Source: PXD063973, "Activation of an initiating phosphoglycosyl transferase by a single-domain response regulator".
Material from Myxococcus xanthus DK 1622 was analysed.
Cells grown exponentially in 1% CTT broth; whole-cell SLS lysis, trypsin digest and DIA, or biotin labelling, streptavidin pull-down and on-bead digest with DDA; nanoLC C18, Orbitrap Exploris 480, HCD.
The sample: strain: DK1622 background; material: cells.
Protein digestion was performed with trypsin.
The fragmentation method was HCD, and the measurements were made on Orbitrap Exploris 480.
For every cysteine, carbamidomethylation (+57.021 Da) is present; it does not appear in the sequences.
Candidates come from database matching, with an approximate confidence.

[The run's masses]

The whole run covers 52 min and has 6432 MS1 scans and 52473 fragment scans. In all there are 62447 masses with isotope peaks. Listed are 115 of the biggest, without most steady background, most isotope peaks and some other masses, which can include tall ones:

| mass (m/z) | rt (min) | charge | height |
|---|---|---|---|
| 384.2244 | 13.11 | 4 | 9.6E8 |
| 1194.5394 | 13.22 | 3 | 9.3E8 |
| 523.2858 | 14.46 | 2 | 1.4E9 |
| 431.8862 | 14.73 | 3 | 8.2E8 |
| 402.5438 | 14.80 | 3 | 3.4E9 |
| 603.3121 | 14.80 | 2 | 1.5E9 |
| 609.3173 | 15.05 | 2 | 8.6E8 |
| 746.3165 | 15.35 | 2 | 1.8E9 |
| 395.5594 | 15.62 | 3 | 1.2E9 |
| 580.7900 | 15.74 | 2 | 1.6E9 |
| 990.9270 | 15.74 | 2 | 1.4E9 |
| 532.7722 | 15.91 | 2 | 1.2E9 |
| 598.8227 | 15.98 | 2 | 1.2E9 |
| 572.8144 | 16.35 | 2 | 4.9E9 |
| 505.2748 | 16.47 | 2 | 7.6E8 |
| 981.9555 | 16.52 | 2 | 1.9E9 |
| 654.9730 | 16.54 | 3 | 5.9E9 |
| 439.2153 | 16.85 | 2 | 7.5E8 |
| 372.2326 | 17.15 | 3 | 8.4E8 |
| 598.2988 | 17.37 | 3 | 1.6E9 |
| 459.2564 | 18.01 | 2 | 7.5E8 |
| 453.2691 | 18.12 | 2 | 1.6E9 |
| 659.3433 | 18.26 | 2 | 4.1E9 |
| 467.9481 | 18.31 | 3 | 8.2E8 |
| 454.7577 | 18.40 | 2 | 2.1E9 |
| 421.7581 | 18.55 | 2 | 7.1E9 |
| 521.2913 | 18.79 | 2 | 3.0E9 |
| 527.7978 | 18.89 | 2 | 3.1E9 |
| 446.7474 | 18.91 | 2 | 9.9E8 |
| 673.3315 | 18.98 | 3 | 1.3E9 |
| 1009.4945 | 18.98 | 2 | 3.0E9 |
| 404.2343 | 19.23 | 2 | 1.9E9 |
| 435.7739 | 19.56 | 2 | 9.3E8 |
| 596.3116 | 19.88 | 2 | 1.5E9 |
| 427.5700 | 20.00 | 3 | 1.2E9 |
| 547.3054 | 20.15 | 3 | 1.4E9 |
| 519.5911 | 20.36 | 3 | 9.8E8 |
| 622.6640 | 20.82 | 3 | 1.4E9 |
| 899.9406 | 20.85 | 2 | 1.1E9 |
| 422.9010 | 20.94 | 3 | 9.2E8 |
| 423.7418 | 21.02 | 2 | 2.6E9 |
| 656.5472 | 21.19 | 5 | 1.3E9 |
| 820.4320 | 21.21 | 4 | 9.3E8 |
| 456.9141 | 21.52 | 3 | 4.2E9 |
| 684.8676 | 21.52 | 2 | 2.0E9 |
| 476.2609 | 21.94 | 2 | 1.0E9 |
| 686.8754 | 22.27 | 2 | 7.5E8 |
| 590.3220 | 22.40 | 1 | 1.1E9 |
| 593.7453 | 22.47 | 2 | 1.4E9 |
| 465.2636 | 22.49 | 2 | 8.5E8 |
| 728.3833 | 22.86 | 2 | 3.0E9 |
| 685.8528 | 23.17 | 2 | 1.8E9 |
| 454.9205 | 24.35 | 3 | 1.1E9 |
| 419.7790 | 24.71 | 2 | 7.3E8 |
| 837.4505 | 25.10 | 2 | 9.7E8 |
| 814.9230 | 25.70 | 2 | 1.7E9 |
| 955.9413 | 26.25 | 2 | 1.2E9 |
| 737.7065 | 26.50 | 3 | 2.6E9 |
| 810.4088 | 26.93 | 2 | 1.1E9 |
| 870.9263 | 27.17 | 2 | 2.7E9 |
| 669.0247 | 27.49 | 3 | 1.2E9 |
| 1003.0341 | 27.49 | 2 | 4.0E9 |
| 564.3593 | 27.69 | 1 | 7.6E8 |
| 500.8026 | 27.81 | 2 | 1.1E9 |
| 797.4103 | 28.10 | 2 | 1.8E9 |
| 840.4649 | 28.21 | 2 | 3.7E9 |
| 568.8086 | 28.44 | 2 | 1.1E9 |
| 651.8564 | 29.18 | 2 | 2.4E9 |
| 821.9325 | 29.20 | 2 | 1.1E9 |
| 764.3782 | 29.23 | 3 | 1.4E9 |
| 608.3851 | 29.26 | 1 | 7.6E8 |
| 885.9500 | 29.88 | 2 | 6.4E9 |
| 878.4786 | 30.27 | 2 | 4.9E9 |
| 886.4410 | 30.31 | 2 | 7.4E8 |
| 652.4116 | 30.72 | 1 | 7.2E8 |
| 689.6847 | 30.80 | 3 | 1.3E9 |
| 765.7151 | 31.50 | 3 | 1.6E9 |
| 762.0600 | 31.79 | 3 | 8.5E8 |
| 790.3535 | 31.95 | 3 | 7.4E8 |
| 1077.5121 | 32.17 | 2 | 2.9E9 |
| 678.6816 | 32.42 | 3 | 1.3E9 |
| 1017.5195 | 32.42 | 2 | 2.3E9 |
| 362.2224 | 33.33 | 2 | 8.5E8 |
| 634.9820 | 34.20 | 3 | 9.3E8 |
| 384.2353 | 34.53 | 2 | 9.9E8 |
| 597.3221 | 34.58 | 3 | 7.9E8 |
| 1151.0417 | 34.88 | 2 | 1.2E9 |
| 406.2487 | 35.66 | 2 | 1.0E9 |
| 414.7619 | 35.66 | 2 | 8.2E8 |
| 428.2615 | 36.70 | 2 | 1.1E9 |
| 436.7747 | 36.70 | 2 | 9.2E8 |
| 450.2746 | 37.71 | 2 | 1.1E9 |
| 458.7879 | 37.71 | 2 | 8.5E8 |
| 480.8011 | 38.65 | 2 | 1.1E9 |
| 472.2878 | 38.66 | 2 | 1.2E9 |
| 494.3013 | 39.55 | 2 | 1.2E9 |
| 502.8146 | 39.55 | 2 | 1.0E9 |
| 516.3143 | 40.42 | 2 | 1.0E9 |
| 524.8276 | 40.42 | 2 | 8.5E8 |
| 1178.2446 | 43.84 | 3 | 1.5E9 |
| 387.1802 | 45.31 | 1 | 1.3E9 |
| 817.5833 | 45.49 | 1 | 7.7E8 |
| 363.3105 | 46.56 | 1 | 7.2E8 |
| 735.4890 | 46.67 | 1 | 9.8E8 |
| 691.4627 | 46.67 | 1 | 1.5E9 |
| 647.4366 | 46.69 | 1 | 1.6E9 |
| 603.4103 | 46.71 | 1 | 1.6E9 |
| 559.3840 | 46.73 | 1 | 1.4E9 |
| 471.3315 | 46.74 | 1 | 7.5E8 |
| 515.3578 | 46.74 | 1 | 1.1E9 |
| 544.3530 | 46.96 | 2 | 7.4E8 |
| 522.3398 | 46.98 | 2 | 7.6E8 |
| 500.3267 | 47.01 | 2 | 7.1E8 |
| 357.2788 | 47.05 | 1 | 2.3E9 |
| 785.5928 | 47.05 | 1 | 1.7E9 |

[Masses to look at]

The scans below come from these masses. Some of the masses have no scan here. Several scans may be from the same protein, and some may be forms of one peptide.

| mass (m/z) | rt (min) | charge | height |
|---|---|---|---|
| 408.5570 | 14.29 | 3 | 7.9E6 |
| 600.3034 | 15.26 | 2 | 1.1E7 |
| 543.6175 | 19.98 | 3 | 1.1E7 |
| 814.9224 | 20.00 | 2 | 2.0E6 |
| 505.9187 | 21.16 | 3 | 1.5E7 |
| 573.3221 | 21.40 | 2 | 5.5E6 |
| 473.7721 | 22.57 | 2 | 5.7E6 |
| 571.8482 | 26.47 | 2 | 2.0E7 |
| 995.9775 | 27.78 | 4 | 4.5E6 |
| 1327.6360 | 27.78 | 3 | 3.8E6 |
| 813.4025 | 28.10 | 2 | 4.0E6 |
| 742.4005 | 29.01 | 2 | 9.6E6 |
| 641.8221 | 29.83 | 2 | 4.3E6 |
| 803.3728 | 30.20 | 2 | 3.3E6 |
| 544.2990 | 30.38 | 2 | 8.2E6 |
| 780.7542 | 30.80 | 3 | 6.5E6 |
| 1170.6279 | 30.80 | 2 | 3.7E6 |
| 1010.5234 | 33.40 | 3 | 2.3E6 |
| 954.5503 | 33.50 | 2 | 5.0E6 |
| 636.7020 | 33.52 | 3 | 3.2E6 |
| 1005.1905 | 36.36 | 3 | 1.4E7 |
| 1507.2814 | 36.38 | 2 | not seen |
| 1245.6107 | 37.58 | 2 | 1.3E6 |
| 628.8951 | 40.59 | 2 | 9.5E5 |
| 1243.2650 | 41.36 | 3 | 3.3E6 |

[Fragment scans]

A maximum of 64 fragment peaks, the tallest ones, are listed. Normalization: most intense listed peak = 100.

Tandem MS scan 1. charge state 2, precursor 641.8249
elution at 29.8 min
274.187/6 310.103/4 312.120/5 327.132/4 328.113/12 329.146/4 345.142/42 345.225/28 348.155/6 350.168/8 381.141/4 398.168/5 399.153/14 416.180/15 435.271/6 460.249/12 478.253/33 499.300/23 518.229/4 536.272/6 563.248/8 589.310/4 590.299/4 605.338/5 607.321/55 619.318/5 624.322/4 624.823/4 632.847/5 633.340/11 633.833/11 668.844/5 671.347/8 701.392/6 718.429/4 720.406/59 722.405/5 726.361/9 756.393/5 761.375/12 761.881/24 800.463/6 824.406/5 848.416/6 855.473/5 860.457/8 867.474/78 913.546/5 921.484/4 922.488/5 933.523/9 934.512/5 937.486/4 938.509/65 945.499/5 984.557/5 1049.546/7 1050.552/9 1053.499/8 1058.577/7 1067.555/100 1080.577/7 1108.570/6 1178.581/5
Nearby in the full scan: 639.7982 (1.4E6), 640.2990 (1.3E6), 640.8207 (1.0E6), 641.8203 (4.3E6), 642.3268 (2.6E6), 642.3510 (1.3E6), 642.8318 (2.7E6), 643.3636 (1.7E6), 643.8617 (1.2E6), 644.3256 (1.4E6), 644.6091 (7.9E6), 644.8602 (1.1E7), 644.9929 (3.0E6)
Ions assigned: y2 = 274.19; y3 = 345.23; y4 = 460.25; y5 = 607.32; y6 = 720.41; y7 = 867.47; y8 = 938.51; y9 = 1067.56; b3 = 345.14; b4 = 416.18; b5 = 563.25; y5-H2O = 589.31; y5-NH3 = 590.30; y8-NH3 = 921.48; y9-H2O = 1049.55; y10-NH3 = 1178.58; b3-H2O = 327.13; b3-NH3 = 328.11; b4-H2O = 398.17; b4-NH3 = 399.15; int QEA = 329.15; int EAF = 348.16; y9-H2O isotope = 1050.55
Best candidate: SQEAFIFDAVR (0.99)

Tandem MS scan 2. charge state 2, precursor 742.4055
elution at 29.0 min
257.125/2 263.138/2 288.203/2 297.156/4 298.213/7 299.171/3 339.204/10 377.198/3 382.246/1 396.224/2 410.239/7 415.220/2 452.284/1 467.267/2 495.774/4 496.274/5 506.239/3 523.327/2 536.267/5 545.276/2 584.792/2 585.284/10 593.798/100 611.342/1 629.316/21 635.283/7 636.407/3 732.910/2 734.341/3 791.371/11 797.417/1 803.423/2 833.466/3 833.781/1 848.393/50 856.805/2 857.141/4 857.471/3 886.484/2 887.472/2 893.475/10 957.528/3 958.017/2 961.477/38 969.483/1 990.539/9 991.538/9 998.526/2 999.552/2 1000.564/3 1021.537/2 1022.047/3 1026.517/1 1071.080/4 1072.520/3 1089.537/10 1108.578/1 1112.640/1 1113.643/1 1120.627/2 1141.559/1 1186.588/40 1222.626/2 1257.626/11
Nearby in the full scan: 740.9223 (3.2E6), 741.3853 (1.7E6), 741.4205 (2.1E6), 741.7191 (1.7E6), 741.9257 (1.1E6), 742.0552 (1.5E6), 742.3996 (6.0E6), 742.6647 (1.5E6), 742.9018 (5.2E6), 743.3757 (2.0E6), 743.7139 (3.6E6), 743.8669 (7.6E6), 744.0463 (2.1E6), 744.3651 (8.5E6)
Ions assigned: y3 = 377.20; y4 = 506.24; y5 = 635.28; y7 = 791.37; y8 = 848.39; y9 = 961.48; y10 = 1089.54; y10 2+ = 545.28; y11 = 1186.59; y11 2+ = 593.80; y12 = 1257.63; y12 2+ = 629.32; b3 = 298.21; b5 = 523.33; b6 = 636.41; y10-H2O 2+ = 536.27; y11-H2O 2+ = 584.79; y11-NH3 2+ = 585.28; int APQ = 297.16; int QLG = 299.17; int PQL = 339.20; int PQLG = 396.22; int LAPQ = 410.24
Best candidate: LLAPQLGGVEEAMR (0.90)

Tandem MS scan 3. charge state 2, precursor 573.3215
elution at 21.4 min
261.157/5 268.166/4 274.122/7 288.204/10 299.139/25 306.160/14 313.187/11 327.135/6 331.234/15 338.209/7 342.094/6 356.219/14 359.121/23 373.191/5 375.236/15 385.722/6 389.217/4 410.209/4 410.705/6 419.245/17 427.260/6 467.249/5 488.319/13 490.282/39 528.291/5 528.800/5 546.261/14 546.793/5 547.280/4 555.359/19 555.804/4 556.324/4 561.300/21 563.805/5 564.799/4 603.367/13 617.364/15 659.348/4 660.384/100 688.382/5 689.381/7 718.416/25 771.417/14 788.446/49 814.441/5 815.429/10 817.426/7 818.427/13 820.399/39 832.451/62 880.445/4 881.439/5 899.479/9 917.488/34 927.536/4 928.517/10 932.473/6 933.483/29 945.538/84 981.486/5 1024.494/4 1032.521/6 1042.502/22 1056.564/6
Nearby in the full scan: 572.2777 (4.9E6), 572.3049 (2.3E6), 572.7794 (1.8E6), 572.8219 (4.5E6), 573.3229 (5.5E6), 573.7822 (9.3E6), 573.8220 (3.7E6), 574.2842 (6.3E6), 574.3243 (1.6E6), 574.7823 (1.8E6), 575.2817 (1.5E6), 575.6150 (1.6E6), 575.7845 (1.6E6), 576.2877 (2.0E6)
Ions assigned: y2 = 288.20; y3 = 375.24; y4 = 488.32; y5 = 617.36; y6 = 718.42; y7 = 832.45; y8 = 945.54; b3 = 313.19; y7-H2O = 814.44; y7-NH3 = 815.43; y8-H2O = 927.54; y8-NH3 = 928.52; y9-NH3 = 1056.56; y9-H2O 2+ = 528.29; b4-NH3 = 410.21
Best candidate: AQLNTEISLR via the M+1 peak (0.90)

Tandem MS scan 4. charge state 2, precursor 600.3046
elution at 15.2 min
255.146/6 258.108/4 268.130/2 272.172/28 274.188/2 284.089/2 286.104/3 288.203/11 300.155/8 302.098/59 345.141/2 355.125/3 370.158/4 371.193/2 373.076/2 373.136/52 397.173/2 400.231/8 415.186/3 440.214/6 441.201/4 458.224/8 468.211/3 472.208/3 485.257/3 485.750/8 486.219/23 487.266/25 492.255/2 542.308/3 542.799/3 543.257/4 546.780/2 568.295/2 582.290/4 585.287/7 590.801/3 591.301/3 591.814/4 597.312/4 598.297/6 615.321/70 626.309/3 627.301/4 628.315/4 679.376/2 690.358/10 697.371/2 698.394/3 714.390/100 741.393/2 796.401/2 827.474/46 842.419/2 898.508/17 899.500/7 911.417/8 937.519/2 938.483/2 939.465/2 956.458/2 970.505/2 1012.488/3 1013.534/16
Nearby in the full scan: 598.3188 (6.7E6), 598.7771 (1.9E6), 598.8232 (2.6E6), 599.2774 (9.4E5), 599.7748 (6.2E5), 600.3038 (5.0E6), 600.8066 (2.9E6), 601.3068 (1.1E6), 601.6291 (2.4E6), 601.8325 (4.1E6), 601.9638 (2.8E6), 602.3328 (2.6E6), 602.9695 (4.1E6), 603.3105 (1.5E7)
Ions assigned: y2 = 272.17; y3 = 400.23; y4 = 487.27; y5 = 615.32; y6 = 714.39; y7 = 827.47; y8 = 898.51; y9 = 1013.53; b3 = 302.10; b4 = 373.14; b5 = 486.22; b6 = 585.29; y2-NH3 = 255.15; y5-H2O = 597.31; y5-NH3 = 598.30; b3-H2O = 284.09; b4-H2O = 355.13; b5-H2O = 468.21; b9-NH3 = 911.42; a4 = 345.14; a5 = 458.22; p-H2O 2+ = 591.30; int ADA = 258.11; int DAL = 300.16; int ADAL = 371.19
Best candidate: DADALVQSQPR (0.99)

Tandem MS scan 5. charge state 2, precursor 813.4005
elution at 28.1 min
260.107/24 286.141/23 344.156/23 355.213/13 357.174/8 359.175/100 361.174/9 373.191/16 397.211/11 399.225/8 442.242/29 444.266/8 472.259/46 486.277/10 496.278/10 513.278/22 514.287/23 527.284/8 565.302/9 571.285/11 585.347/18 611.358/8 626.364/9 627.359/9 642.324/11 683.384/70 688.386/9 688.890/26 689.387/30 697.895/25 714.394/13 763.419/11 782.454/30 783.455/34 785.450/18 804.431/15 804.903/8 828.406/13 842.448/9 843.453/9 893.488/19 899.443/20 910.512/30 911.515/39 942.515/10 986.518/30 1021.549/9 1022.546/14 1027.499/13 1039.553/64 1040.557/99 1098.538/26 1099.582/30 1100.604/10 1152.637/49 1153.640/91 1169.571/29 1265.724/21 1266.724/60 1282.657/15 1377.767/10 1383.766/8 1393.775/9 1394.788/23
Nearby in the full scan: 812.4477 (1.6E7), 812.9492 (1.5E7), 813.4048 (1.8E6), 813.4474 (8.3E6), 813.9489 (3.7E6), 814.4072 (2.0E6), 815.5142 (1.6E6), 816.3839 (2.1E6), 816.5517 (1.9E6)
Ions assigned: y5 = 571.29; y6 = 642.32; y7 = 828.41; y8 = 899.44; y9 = 1027.50; y10 = 1098.54; y12 = 1282.66; b3 = 344.16; b12 = 1169.57
Best candidate: SQQLAAQAWAGGYFK (0.90)
Probably co-isolated: VMQLLEQVGLASHAK (2+, m/z 812.45): b3 = 359.18; y4 = 442.24; b4 = 472.26; y5 = 513.28; b5 = 585.35; y6 = 626.36; y7 = 683.38; y8 = 782.45; b7 = 842.45; y9 = 910.51; y10 = 1039.55; y11 = 1152.64; y12 = 1265.72; y13 = 1393.78

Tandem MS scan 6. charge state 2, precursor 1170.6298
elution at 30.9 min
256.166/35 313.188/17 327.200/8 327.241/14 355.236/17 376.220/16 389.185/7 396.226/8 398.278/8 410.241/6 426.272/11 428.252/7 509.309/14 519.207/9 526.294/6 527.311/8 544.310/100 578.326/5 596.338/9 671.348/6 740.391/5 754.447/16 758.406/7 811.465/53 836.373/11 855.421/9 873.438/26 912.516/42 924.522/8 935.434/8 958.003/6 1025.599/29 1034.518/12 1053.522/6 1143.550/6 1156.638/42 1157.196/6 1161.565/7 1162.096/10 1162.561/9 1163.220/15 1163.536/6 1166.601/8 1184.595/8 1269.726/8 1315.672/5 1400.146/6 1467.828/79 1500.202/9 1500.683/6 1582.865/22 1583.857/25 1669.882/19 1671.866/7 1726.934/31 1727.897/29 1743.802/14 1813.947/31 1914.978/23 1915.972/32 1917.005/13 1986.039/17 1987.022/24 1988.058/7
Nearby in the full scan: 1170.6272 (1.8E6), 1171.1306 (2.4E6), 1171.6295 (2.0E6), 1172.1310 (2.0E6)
Ions assigned: y3 = 376.22; y5 = 544.31; y7 = 754.45; y8 = 811.47; y9 = 912.52; y10 = 1025.60; y11 = 1156.64; y12 = 1269.73; y14 = 1467.83; y15 = 1582.87; y16 = 1669.88; y17 = 1726.93; y18 = 1813.95; y19 = 1914.98; y19 2+ = 958.00; y20 = 1986.04; b3 = 256.17; b4 = 355.24; b5 = 426.27; b6 = 527.31; b9 = 758.41; b10 = 873.44; b14 = 1315.67; y5-H2O = 526.29; y21-NH3 2+ = 1034.52; b6-H2O = 509.31; b7-H2O = 596.34; b9-H2O = 740.39; b10-H2O = 855.42; b12-H2O = 1053.52; b13-H2O = 1166.60; a4 = 327.24; a5 = 398.28; p-NH3 2+ = 1162.10; int AAVA = 313.19; y15 isotope = 1583.86; y19 isotope = 1915.97
Best candidate: IAAVATSGSDPTIMLTGPIPATQK (0.99)

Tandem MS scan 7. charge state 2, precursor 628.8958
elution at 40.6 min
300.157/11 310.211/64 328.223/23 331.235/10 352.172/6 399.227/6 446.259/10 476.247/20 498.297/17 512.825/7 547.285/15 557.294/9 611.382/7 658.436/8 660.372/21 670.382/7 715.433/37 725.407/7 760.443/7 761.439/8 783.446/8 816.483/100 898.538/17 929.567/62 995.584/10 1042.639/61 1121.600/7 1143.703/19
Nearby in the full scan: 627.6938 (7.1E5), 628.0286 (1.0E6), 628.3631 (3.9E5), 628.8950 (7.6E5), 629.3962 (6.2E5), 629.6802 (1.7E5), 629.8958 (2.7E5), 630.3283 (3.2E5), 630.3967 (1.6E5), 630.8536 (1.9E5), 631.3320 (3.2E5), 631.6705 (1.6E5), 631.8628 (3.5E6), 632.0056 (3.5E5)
Ions assigned: y3 = 331.24; y4 = 446.26; y7 = 715.43; y8 = 816.48; y9 = 929.57; y10 = 1042.64; y11 = 1143.70; b3 = 328.22; y10-H2O 2+ = 512.83; b3-H2O = 310.21; int DAL = 300.16; int LVDA = 399.23
Best candidate: ITLLTGLVDALK (0.99)

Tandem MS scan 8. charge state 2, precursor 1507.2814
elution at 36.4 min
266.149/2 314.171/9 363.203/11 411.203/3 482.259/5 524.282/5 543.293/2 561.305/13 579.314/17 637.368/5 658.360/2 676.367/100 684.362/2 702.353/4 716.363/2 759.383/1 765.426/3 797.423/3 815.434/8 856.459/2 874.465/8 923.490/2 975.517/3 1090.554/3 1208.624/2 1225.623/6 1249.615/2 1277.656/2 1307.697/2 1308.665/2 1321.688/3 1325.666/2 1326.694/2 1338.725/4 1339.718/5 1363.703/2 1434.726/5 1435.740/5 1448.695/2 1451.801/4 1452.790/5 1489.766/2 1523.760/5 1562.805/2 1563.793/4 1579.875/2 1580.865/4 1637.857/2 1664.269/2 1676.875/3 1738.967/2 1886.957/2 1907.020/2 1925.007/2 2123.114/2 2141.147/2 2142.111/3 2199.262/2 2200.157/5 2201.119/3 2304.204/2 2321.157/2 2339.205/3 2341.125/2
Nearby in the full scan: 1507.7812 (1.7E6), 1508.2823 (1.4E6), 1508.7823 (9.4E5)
Ions assigned: y3 = 314.17; y5 = 482.26; y6 = 579.31; y7 = 676.37; y9 = 874.47; y10 = 975.52; y11 = 1090.55; y15 = 1434.73; b7 = 702.35; b8 = 815.43; b12 = 1225.62; b13 = 1338.73; b14 = 1451.80; b15 = 1579.88; y6-H2O = 561.31; y7-H2O = 658.36; y9-H2O = 856.46; b8-H2O = 797.42; b13-NH3 = 1321.69; b15-NH3 = 1562.81; b19-NH3 = 1907.02; b23-NH3 = 2321.16; int PPA = 266.15; int PPPA = 363.20; int PQNAI = 524.28; int PQNAII = 637.37; b13 isotope = 1339.72; y15 isotope = 1435.74; b15 isotope = 1580.87
Best candidate: VLGMATELPQNAIIQGTSVDTPTPPPAPTP (0.90)

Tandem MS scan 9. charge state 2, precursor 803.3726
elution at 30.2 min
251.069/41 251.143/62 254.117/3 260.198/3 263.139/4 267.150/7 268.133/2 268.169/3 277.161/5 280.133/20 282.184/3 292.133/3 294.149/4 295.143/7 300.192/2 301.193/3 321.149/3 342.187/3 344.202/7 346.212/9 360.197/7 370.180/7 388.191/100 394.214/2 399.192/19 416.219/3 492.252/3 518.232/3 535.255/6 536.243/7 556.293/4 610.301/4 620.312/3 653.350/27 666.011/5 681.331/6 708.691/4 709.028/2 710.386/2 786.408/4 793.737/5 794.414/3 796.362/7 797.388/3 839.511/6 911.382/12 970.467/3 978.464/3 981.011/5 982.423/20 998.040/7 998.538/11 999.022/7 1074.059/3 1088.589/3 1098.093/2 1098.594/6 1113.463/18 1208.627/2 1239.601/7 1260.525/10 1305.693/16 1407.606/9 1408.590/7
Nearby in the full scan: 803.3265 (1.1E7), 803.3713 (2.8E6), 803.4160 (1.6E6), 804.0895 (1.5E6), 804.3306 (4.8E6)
Ions assigned: y5 = 610.30; y6 = 681.33; y7 = 796.36; y8 = 911.38; y9 = 982.42; y10 = 1113.46; y11 = 1260.53; y12 = 1407.61; b3 = 346.21
Best candidate: VVFFMADDATNYGR (0.99)

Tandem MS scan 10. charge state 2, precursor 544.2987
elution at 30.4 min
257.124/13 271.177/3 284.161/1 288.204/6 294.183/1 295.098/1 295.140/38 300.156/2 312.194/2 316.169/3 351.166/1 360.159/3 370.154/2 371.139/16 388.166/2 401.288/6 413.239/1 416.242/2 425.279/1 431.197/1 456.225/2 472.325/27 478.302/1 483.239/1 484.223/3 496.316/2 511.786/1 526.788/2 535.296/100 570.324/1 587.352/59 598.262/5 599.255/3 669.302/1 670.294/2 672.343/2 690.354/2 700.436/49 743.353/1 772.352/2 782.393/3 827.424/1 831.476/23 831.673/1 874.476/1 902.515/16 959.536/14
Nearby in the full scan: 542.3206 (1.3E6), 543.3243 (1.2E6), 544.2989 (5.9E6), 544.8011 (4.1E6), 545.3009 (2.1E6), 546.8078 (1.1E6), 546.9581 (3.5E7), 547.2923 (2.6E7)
Ions assigned: y2 = 288.20; y3 = 401.29; y4 = 472.33; y5 = 587.35; y5 2+ = 294.18; y6 = 700.44; y7 = 831.48; y7 2+ = 416.24; y8 = 902.52; y9 = 959.54; b3 = 257.12; b4 = 388.17; y2-NH3 = 271.18; y5-NH3 = 570.32; b4-H2O = 370.15; b4-NH3 = 371.14; b5-H2O = 483.24; b5-NH3 = 484.22; b6-H2O = 598.26; b6-NH3 = 599.26; b7-H2O = 669.30; b7-NH3 = 670.29; b8-H2O = 782.39; p-H2O 2+ = 535.30; int LDA = 300.16; int AML = 316.17; int MLD = 360.16; int LDAL = 413.24; int AMLD = 431.20
Best candidate: QGAMLDALLR (0.99)

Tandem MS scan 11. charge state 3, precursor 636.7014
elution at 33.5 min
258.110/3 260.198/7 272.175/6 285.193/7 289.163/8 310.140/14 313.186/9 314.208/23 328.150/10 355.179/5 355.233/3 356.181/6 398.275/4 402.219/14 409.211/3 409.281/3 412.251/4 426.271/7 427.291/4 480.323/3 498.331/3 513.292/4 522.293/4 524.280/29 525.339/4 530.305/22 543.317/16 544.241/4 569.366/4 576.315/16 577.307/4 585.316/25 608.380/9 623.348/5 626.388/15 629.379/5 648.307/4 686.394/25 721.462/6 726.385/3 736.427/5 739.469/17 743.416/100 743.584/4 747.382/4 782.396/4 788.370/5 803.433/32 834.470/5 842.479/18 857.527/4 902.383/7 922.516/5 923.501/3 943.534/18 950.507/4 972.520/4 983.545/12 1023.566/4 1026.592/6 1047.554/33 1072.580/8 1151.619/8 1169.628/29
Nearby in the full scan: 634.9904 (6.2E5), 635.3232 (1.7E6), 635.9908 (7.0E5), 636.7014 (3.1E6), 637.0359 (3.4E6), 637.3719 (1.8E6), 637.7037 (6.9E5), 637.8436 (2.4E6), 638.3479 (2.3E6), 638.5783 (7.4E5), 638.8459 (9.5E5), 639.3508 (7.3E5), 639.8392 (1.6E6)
Ions assigned: y2 = 289.16; y4 = 530.31; y5 = 629.38; y6 = 686.39; y7 = 743.42; y8 = 842.48; y9 = 943.53; y10 = 1072.58; y11 = 1169.63; y11 2+ = 585.32; b3 = 314.21; b4 = 427.29; b5 = 498.33; b6 = 569.37; b7 = 626.39; b8 = 739.47; y7-NH3 = 726.39; y11-H2O = 1151.62; y11-H2O 2+ = 576.32; b4-H2O = 409.28; b5-H2O = 480.32; b7-H2O = 608.38; b8-H2O = 721.46; int PET-H2O = 310.14; int LAAG = 313.19; int PET = 328.15; int VLAA = 355.23
Best candidate: TLVLAAGLPETVGGVQLNR (0.99)

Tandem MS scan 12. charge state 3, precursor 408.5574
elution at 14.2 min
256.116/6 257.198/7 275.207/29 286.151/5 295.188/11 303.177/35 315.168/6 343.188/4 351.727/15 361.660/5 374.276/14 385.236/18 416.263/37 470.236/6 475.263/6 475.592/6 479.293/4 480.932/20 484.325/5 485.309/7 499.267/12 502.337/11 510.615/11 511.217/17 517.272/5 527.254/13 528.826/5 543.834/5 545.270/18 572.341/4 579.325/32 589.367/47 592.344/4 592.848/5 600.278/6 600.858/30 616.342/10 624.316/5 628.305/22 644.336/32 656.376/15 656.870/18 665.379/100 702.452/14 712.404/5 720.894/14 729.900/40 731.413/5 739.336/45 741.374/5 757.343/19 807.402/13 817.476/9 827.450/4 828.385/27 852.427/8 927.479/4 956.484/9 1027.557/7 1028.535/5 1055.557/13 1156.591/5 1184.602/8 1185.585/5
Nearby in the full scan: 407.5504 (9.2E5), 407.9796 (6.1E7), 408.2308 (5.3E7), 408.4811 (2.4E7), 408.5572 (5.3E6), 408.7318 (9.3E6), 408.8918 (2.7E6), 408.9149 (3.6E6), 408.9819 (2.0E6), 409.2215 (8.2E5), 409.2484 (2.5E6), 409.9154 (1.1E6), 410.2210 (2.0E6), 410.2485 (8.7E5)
Ions assigned: no ion series assigned
Best candidate: not identified
Some peaks fit a peptide that may have been co-isolated: ERATSVYLAGR (3+, m/z 408.22): b2 = 286.15; y3 = 303.18; y4 = 416.26; b5 = 545.27; y5 = 579.33; b6 = 644.34; b7 = 807.40

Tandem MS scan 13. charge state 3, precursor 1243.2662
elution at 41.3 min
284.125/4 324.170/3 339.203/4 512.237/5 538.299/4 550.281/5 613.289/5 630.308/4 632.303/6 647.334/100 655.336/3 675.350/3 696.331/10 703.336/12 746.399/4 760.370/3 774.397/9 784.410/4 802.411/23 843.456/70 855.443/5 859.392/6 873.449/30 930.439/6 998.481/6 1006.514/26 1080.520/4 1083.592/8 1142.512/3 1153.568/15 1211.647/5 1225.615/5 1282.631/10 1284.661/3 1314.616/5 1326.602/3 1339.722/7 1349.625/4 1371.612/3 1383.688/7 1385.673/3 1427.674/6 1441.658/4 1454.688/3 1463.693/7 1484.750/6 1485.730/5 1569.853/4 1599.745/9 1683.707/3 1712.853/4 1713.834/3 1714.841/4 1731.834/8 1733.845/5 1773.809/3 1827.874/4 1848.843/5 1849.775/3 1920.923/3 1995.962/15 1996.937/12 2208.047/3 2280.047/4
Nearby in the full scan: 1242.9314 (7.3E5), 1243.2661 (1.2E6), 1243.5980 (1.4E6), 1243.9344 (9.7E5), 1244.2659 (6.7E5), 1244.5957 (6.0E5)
Ions assigned: y4 = 550.28; y5 = 647.33; y5 2+ = 324.17; y6 = 746.40; y7 = 843.46; y8 = 1006.51; y9 = 1153.57; y10 = 1282.63; y11 = 1383.69; y12 = 1484.75; y13 = 1599.75; y14 = 1712.85; y15 = 1827.87; y17 = 1995.96; y17 2+ = 998.48; y25 2+ = 1427.67; y32 2+ = 1733.85; b6 = 632.30; b7 = 703.34; b8 = 802.41; b9 = 873.45; b11 = 1083.59; b12 = 1211.65; b13 = 1339.72; b17 = 1731.83; y5-NH3 = 630.31; y26-NH3 2+ = 1454.69; b8-H2O = 784.41; b9-H2O = 855.44; b17-H2O = 1713.83; b17-NH3 = 1714.84; b20-H2O = 1996.94; a7 = 675.35; int PAD = 284.13; int PIQ = 339.20; int PADLD = 512.24; int PVPPF = 538.30
Best candidate: FLGGEQAVAPIQQGGDYPADLDTTEFYPVPPFMR via the M+1 peak (0.99)

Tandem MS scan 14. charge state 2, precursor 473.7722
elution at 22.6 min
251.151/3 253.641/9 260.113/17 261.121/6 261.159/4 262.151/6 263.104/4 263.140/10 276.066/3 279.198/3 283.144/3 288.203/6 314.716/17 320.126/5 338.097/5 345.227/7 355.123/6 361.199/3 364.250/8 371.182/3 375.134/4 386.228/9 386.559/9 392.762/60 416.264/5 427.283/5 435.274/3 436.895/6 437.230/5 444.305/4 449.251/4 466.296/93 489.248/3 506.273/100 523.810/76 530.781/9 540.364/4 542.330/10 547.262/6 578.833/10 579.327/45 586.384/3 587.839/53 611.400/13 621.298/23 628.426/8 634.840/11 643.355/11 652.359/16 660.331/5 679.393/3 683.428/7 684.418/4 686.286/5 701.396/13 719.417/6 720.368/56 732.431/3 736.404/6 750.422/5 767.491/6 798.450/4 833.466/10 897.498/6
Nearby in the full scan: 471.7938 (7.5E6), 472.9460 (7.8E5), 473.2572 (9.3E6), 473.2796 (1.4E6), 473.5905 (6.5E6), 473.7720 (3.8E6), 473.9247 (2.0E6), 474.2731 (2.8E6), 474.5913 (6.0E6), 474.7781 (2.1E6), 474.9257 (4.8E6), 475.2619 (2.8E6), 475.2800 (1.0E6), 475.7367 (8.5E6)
Ions assigned: y4 = 506.27; y4 2+ = 253.64; y5 = 621.30; y6 = 720.37; y7 = 833.47; b6 = 701.40; y4-NH3 = 489.25
Best candidate: LLVDPYAR (0.99)

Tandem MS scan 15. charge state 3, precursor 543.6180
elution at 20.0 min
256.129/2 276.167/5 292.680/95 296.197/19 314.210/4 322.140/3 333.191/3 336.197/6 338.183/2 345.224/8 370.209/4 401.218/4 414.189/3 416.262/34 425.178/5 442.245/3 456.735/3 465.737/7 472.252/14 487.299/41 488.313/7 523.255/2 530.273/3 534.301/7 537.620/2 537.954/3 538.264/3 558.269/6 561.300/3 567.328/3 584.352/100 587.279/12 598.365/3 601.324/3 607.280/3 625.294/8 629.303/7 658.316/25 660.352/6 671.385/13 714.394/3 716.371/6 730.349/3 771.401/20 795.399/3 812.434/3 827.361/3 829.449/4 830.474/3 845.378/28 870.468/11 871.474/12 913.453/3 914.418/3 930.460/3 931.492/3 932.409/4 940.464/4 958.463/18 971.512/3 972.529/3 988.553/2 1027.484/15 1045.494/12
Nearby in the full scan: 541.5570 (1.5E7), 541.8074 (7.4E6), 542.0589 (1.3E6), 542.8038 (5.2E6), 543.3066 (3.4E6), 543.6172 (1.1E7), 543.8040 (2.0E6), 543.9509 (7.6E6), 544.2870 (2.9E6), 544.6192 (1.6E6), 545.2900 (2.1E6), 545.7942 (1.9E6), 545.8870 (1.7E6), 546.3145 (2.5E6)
Ions assigned: y3 = 345.22; y4 = 416.26; y5 = 487.30; y6 = 584.35; y6 2+ = 292.68; y7 = 671.39; y7 2+ = 336.20; b3 = 322.14; b5 = 558.27; b6 = 629.30; b7 = 730.35; b8 = 845.38; b9 = 958.46; b10 = 1045.49; b10 2+ = 523.26; y6-NH3 = 567.33; b8-H2O = 827.36; b8-H2O 2+ = 414.19; b10-H2O = 1027.48; a5 = 530.27; p-H2O 3+ = 537.62; int SPA = 256.13; int TVH = 338.18; int HATD = 425.18; p-H2O 3+ isotope = 537.95
Best candidate: GYTVHATDLSPAAVAR (0.99)
Probably co-isolated: LTVLADAPER (2+, m/z 542.80): b3 = 314.21; y4 = 472.25; y5 = 587.28; y6 = 658.32; y7 = 771.40; y8 = 870.47; y9 = 971.51

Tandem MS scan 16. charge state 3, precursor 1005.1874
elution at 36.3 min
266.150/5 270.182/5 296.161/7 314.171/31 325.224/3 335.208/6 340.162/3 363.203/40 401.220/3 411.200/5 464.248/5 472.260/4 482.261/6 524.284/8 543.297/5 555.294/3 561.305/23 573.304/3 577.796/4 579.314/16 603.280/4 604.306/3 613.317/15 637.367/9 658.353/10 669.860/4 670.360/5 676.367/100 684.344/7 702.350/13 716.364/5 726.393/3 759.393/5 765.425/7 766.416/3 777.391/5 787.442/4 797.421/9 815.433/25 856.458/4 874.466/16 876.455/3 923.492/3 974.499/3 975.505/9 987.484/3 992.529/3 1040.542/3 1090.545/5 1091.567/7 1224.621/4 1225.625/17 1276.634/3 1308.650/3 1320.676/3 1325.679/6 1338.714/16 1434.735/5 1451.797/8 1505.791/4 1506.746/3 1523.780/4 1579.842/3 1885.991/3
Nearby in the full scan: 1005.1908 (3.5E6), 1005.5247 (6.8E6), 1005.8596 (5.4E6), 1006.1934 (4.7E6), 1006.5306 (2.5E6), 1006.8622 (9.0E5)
The same neutral mass as scan 8, in a different charge state and at about the same time. Recurring here: scan 8's b15, y3, y5, y6, y7, y9, y10 and y11.
Ions assigned: y3 = 314.17; y5 = 482.26; y6 = 579.31; y7 = 676.37; y9 = 874.47; y10 = 975.51; y11 = 1090.55; y13 = 1276.63; b3 = 270.18; b4 = 401.22; b5 = 472.26; b6 = 573.30; b7 = 702.35; b8 = 815.43; b10 = 1040.54; b12 = 1225.63; b13 = 1338.71; b14 = 1451.80; b15 = 1579.84; y3-H2O = 296.16; y5-H2O = 464.25; y6-H2O = 561.31; y7-H2O = 658.35; y8-H2O = 759.39; y9-H2O = 856.46; b6-H2O = 555.29; b7-H2O = 684.34; b8-H2O = 797.42; a8 = 787.44; int PPA = 266.15; int PQN = 340.16; int PPPA = 363.20; int PQNA = 411.20; int PQNAI = 524.28; int PQNAII = 637.37
Best candidate: VLGMATELPQNAIIQGTSVDTPTPPPAPTP (0.99)

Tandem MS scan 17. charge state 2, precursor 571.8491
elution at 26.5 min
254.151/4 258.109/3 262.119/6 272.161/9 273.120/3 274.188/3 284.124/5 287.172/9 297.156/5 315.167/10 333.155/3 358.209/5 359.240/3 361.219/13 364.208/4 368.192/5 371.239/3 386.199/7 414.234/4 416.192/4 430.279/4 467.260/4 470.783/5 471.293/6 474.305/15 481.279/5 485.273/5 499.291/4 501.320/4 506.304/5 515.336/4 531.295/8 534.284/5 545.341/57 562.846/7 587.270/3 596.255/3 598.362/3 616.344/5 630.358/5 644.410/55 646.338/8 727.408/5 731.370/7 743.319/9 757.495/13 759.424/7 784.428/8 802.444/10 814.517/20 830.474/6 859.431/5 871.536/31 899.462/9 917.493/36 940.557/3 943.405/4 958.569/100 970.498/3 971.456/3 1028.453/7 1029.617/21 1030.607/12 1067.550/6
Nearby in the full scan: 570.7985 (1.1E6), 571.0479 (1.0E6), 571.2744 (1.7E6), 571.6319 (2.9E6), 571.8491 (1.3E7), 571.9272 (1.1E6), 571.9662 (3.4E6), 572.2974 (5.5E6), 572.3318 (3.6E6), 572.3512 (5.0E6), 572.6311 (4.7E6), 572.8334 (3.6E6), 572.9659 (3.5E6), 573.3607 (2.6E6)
Ions assigned: y2 = 274.19; y3 = 361.22; y4 = 474.31; y5 = 545.34; y6 = 644.41; y7 = 757.50; y8 = 814.52; y9 = 871.54; y10 = 958.57; y11 = 1029.62; b3 = 272.16; b6 = 499.29; b7 = 598.36; y10-H2O = 940.56; y10-H2O 2+ = 470.78; y11-H2O 2+ = 506.30; b3-H2O = 254.15; b5-H2O = 368.19; b6-H2O = 481.28; a6 = 471.29; p-H2O 2+ = 562.85; int ASGG = 273.12; int SGGL = 315.17
Best candidate: LASGGLVALSVR (0.99)
Probably co-isolated: NFATITPADGPVQIDR (3+, m/z 572.30): b2 = 262.12; b3 = 333.16; y5 = 630.36; y6 = 727.41; y7 = 784.43; y8 = 899.46; y9 = 970.50; y10 = 1067.55

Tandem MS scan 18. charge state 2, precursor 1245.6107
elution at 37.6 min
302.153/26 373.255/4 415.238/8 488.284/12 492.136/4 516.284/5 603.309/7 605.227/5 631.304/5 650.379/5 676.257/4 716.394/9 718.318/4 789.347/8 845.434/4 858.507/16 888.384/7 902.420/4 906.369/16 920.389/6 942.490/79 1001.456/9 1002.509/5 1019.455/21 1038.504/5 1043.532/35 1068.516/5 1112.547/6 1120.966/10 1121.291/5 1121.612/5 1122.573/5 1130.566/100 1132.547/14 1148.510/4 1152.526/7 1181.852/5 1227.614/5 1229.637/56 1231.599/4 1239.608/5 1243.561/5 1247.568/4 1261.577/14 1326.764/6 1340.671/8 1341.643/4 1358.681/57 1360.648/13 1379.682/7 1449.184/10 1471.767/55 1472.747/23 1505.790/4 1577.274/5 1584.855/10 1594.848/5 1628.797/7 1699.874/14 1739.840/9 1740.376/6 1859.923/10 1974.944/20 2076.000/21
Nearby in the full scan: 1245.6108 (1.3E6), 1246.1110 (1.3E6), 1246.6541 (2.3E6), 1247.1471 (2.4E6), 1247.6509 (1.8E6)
Ions assigned: y3 = 373.26; y4 = 488.28; y5 = 603.31; y6 = 716.39; y7 = 845.43; y8 = 942.49; y9 = 1043.53; y10 = 1130.57; y11 = 1229.64; y12 = 1358.68; y13 = 1471.77; y14 = 1584.86; y15 = 1699.87; y16 = 1859.92; y17 = 1974.94; y18 = 2076.00; y18 2+ = 1038.50; b3 = 302.15; b4 = 415.24; b5 = 516.28; b6 = 631.30; b8 = 906.37; b9 = 1019.46; b10 = 1132.55; b11 = 1261.58; b12 = 1360.65; y10-H2O = 1112.55; y12-H2O = 1340.67; y12-NH3 = 1341.64; b11-H2O = 1243.56; int TDCD = 492.14
Best candidate: MVALTDCDILEVSTPELDDVVR (0.99)

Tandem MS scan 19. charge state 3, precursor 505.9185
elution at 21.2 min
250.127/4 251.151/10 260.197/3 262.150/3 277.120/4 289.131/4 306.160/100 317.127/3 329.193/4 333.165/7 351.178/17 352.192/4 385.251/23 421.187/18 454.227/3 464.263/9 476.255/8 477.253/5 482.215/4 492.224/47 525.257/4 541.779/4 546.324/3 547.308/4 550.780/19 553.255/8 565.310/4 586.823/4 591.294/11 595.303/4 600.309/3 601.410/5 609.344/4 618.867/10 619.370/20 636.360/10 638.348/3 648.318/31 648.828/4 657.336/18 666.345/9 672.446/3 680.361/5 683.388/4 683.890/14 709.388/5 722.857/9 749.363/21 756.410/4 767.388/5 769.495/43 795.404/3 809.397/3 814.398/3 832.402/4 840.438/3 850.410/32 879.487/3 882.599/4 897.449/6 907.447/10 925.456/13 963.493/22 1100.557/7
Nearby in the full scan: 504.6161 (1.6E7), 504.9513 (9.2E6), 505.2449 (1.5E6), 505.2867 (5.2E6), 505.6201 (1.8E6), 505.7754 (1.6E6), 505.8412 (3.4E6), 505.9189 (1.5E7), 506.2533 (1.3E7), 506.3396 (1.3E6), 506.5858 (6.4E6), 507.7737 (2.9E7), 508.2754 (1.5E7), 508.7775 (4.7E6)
Ions assigned: y2 = 306.16; y3 = 421.19; y4 = 492.22; y5 = 591.29; y6 = 648.32; y7 = 749.36; y8 = 850.41; y9 = 963.49; y10 = 1100.56; y10 2+ = 550.78; y11 2+ = 600.31; y12 2+ = 657.34; y13 2+ = 722.86; b3 = 317.13; b5 = 553.26; b6 = 666.35; b7 = 767.39; b9 = 925.46; y8-H2O = 832.40; y10-H2O 2+ = 541.78; y12-NH3 2+ = 648.83; b9-H2O = 907.45; b9-H2O 2+ = 454.23; a3 = 289.13; a6 = 638.35; int HL = 251.15; int NVH = 351.18; int NVHL = 464.26; int MNVH = 482.22
Best candidate: AMNVHLTTGVADMR (0.99)

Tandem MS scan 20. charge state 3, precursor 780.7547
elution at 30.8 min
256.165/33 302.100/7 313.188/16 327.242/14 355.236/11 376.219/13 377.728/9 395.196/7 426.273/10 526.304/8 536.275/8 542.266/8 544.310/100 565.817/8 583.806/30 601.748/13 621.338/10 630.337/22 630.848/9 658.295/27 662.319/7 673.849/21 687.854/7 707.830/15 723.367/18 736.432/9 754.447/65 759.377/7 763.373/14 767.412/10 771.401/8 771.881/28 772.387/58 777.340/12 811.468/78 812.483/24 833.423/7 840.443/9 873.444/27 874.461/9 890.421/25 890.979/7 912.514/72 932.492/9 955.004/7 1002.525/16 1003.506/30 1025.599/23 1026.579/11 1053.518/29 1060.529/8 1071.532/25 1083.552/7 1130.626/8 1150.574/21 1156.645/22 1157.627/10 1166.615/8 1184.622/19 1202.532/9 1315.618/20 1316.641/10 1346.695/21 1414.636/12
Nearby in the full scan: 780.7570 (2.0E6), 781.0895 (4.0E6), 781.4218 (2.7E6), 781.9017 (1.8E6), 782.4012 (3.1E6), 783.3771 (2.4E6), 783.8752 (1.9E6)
Same neutral mass as scan 6, in a different charge state and at about the same time. Recurring here: that scan's b10, y3, y5, y7, y8, y9, y10 and y11.
Ions assigned: y3 = 376.22; y5 = 544.31; y7 = 754.45; y7 2+ = 377.73; y8 = 811.47; y9 = 912.51; y10 = 1025.60; y11 = 1156.65; b3 = 256.17; b4 = 355.24; b5 = 426.27; b10 = 873.44; b12 = 1071.53; b13 = 1184.62; y5-H2O = 526.30; y7-H2O = 736.43; b12-H2O = 1053.52; b13-H2O = 1166.62; a4 = 327.24; int AAVA = 313.19
Best candidate: IAAVATSGSDPTIMLTGPIPATQK (0.99)

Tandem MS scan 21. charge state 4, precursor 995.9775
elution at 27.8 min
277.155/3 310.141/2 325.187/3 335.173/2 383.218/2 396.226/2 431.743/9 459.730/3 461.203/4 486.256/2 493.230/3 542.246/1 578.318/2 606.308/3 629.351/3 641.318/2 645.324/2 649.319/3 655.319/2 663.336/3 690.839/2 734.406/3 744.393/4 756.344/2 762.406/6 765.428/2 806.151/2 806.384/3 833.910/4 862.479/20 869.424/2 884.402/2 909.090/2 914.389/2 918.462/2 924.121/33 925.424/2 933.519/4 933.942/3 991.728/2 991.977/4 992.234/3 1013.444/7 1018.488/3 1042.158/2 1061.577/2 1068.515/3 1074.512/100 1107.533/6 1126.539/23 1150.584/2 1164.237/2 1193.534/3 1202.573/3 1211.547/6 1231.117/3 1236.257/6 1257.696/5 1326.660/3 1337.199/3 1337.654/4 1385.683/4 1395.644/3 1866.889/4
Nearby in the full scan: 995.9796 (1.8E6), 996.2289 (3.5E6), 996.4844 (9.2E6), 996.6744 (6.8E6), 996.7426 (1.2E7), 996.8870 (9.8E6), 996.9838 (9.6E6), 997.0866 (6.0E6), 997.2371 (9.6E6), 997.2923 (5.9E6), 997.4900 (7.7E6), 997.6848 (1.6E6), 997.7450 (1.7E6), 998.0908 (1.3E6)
Ions assigned: y15 2+ = 833.91; y22 2+ = 1231.12; y25 2+ = 1385.68; y25 3+ = 924.12; b5 = 542.25; b6 = 641.32; b7 = 756.34; b8 = 884.40; b9 = 1013.44; b11 = 1211.55; b11-H2O = 1193.53; p-NH3 4+ = 991.73; int PPD = 310.14; p-NH3 4+ isotope = 991.98; p-NH3 4+ 2nd isotope = 992.23
Best candidate: VPDTEVDQEPTPPDPNDQQLVVQLDKDGGYSINTEK (0.90)

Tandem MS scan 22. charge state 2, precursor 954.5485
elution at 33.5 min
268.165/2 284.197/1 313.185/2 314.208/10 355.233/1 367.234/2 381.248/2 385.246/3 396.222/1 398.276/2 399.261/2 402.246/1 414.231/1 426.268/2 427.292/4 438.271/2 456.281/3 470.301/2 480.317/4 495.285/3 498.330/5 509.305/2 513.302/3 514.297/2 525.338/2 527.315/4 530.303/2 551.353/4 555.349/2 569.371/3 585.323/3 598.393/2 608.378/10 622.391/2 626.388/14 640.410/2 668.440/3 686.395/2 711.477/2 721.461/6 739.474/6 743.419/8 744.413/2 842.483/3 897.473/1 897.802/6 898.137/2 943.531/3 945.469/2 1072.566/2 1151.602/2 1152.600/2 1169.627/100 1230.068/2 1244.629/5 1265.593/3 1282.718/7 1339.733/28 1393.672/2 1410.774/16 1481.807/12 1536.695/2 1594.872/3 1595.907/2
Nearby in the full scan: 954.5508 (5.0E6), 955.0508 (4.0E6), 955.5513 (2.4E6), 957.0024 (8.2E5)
The same neutral mass as scan 11, at another charge and at about the same time. Recurring here: that scan's y4, y6, y7, y8, y9, y10, y11 and y11 2+.
Ions assigned: y3 = 402.25; y4 = 530.30; y6 = 686.40; y7 = 743.42; y8 = 842.48; y9 = 943.53; y10 = 1072.57; y11 = 1169.63; y11 2+ = 585.32; y12 = 1282.72; y13 = 1339.73; y14 = 1410.77; y15 = 1481.81; y16 = 1594.87; b3 = 314.21; b4 = 427.29; b5 = 498.33; b6 = 569.37; b7 = 626.39; b8 = 739.47; y11-H2O = 1151.60; y11-NH3 = 1152.60; b5-H2O = 480.32; b6-H2O = 551.35; b7-H2O = 608.38; b8-H2O = 721.46; a7 = 598.39; a8 = 711.48; int GLP = 268.17; int VLA = 284.20; int LAAG = 313.19; int VLAA = 355.23
Best candidate: TLVLAAGLPETVGGVQLNR (0.99)

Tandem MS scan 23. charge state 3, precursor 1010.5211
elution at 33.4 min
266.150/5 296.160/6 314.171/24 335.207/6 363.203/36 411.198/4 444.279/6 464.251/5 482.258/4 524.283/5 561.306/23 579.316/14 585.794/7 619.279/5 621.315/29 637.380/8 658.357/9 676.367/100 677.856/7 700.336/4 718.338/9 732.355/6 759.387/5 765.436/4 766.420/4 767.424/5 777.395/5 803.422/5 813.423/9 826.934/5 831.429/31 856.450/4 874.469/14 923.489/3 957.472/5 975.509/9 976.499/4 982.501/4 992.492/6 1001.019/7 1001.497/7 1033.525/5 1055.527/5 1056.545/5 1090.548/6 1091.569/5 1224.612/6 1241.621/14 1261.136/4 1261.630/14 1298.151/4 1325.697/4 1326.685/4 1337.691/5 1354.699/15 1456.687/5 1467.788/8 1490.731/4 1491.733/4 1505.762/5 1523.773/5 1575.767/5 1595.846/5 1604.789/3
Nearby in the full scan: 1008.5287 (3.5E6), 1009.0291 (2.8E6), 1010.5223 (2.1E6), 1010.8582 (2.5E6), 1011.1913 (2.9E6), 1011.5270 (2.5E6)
Relative to scan 8, this peptide measures about 15.99 Da heavier. Shared peaks include scan 8's y3, y5, y6, y7, y9, y10 and y11. Moved by the same mass: that scan's b7 to 718.34, b8 to 831.43, b12 to 1241.62, b13 to 1354.70, b14 to 1467.79.
Ions assigned: y3 = 314.17; y5 = 482.26; y6 = 579.32; y7 = 676.37; y9 = 874.47; y10 = 975.51; y11 = 1090.55; b7 = 718.34; b8 = 831.43; b10 = 1056.55; b12 = 1241.62; b13 = 1354.70; b14 = 1467.79; b15 = 1595.85; y3-H2O = 296.16; y5-H2O = 464.25; y6-H2O = 561.31; y7-H2O = 658.36; y9-H2O = 856.45; b7-H2O = 700.34; b8-H2O = 813.42; b12-NH3 = 1224.61; b13-NH3 = 1337.69; int PPA = 266.15; int PPPA = 363.20; int PQNA = 411.20; int PQNAI = 524.28
Best candidate: VLGM(+15.99)ATELPQNAIIQGTSVDTPTPPPAPTP (0.90)

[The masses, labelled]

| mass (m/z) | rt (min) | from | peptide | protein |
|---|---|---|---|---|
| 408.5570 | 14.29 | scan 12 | unknown | - |
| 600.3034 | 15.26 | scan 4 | DADALVQSQPR | Methyltransferase domain-containing protein (Q1CWP2) |
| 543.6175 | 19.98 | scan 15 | GYTVHATDLSPAAVAR | Methyltransferase domain-containing protein (Q1CWP2) |
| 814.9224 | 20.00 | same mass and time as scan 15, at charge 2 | GYTVHATDLSPAAVAR | Methyltransferase domain-containing protein (Q1CWP2) |
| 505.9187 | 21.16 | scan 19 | AMNVHLTTGVADMR | Methyltransferase domain-containing protein (Q1CWP2) |
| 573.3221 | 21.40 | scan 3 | AQLNTEISLR via the M+1 peak | Non-ribosomal peptide synthetase/polyketide synthase (Q1D5W2) |
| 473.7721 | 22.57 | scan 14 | LLVDPYAR | glgX |
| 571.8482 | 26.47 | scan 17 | LASGGLVALSVR | Methyltransferase domain-containing protein (Q1CWP2) |
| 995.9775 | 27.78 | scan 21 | VPDTEVDQEPTPPDPNDQQLVVQLDKDGGYSINTEK | Biopolymer transport protein, ExbD/TolR family (Q1DCC0) |
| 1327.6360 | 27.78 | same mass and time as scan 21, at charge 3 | VPDTEVDQEPTPPDPNDQQLVVQLDKDGGYSINTEK | Biopolymer transport protein, ExbD/TolR family (Q1DCC0) |
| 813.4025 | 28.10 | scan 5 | SQQLAAQAWAGGYFK | Acetyl-CoA acetyltransferase family protein (Q1CWX1) |
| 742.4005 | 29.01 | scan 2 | LLAPQLGGVEEAMR | TIGR02265 family protein (Q1CVQ9) |
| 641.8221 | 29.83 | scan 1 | SQEAFIFDAVR | Acetyl-CoA acetyltransferase family protein (Q1CWX1) |
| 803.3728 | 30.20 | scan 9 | VVFFMADDATNYGR | Biopolymer transport protein, ExbD/TolR family (Q1DCC0) |
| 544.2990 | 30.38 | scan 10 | QGAMLDALLR | Methyltransferase domain-containing protein (Q1CWP2) |
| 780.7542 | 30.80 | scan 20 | IAAVATSGSDPTIMLTGPIPATQK | Acetyl-CoA acetyltransferase family protein (Q1CWX1) |
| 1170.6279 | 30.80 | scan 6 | IAAVATSGSDPTIMLTGPIPATQK | Acetyl-CoA acetyltransferase family protein (Q1CWX1) |
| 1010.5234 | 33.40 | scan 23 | VLGM(+15.99)ATELPQNAIIQGTSVDTPTPPPAPTP | Biopolymer transport protein, ExbD/TolR family (Q1DCC0) |
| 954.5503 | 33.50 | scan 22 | TLVLAAGLPETVGGVQLNR | Acetyl-CoA acetyltransferase family protein (Q1CWX1) |
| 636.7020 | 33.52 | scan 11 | TLVLAAGLPETVGGVQLNR | Acetyl-CoA acetyltransferase family protein (Q1CWX1) |
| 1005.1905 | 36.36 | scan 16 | VLGMATELPQNAIIQGTSVDTPTPPPAPTP | Biopolymer transport protein, ExbD/TolR family (Q1DCC0) |
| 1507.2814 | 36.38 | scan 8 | VLGMATELPQNAIIQGTSVDTPTPPPAPTP | Biopolymer transport protein, ExbD/TolR family (Q1DCC0) |
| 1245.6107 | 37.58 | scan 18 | MVALTDCDILEVSTPELDDVVR | Cupin domain protein (Q1D6M6) |
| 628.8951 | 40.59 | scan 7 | ITLLTGLVDALK | Acetyl-CoA acetyltransferase family protein (Q1CWX1) |
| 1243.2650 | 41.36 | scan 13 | FLGGEQAVAPIQQGGDYPADLDTTEFYPVPPFMR via the M+1 peak | TIGR02265 family protein (Q1CVQ9) |

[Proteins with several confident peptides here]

- Scans 1, 5, 6, 7, 11, 20 and 22: 5 peptides of Acetyl-CoA acetyltransferase family protein (MXAN_6988, Q1CWX1). These scans cover residues 2-12, 29-40, 72-90, 174-188 and 286-309 of its 403 residues.
- Scans 2 and 13: 2 peptides of TIGR02265 family protein (MXAN_7408, Q1CVQ9). These scans cover residues 75-108 and 116-129 of its 236 residues.
- Scans 4, 10, 15, 17 and 19: 5 peptides of Methyltransferase domain-containing protein (MXAN_7068, Q1CWP2). These scans cover residues 42-51, 79-94, 101-114 and 154-176 of its 268 residues.
- Scans 8, 9, 16, 21 and 23: 3 peptides of Biopolymer transport protein, ExbD/TolR family (MXAN_1446, Q1DCC0). These scans cover residues 51-86, 109-122 and 137-166 of its 166 residues.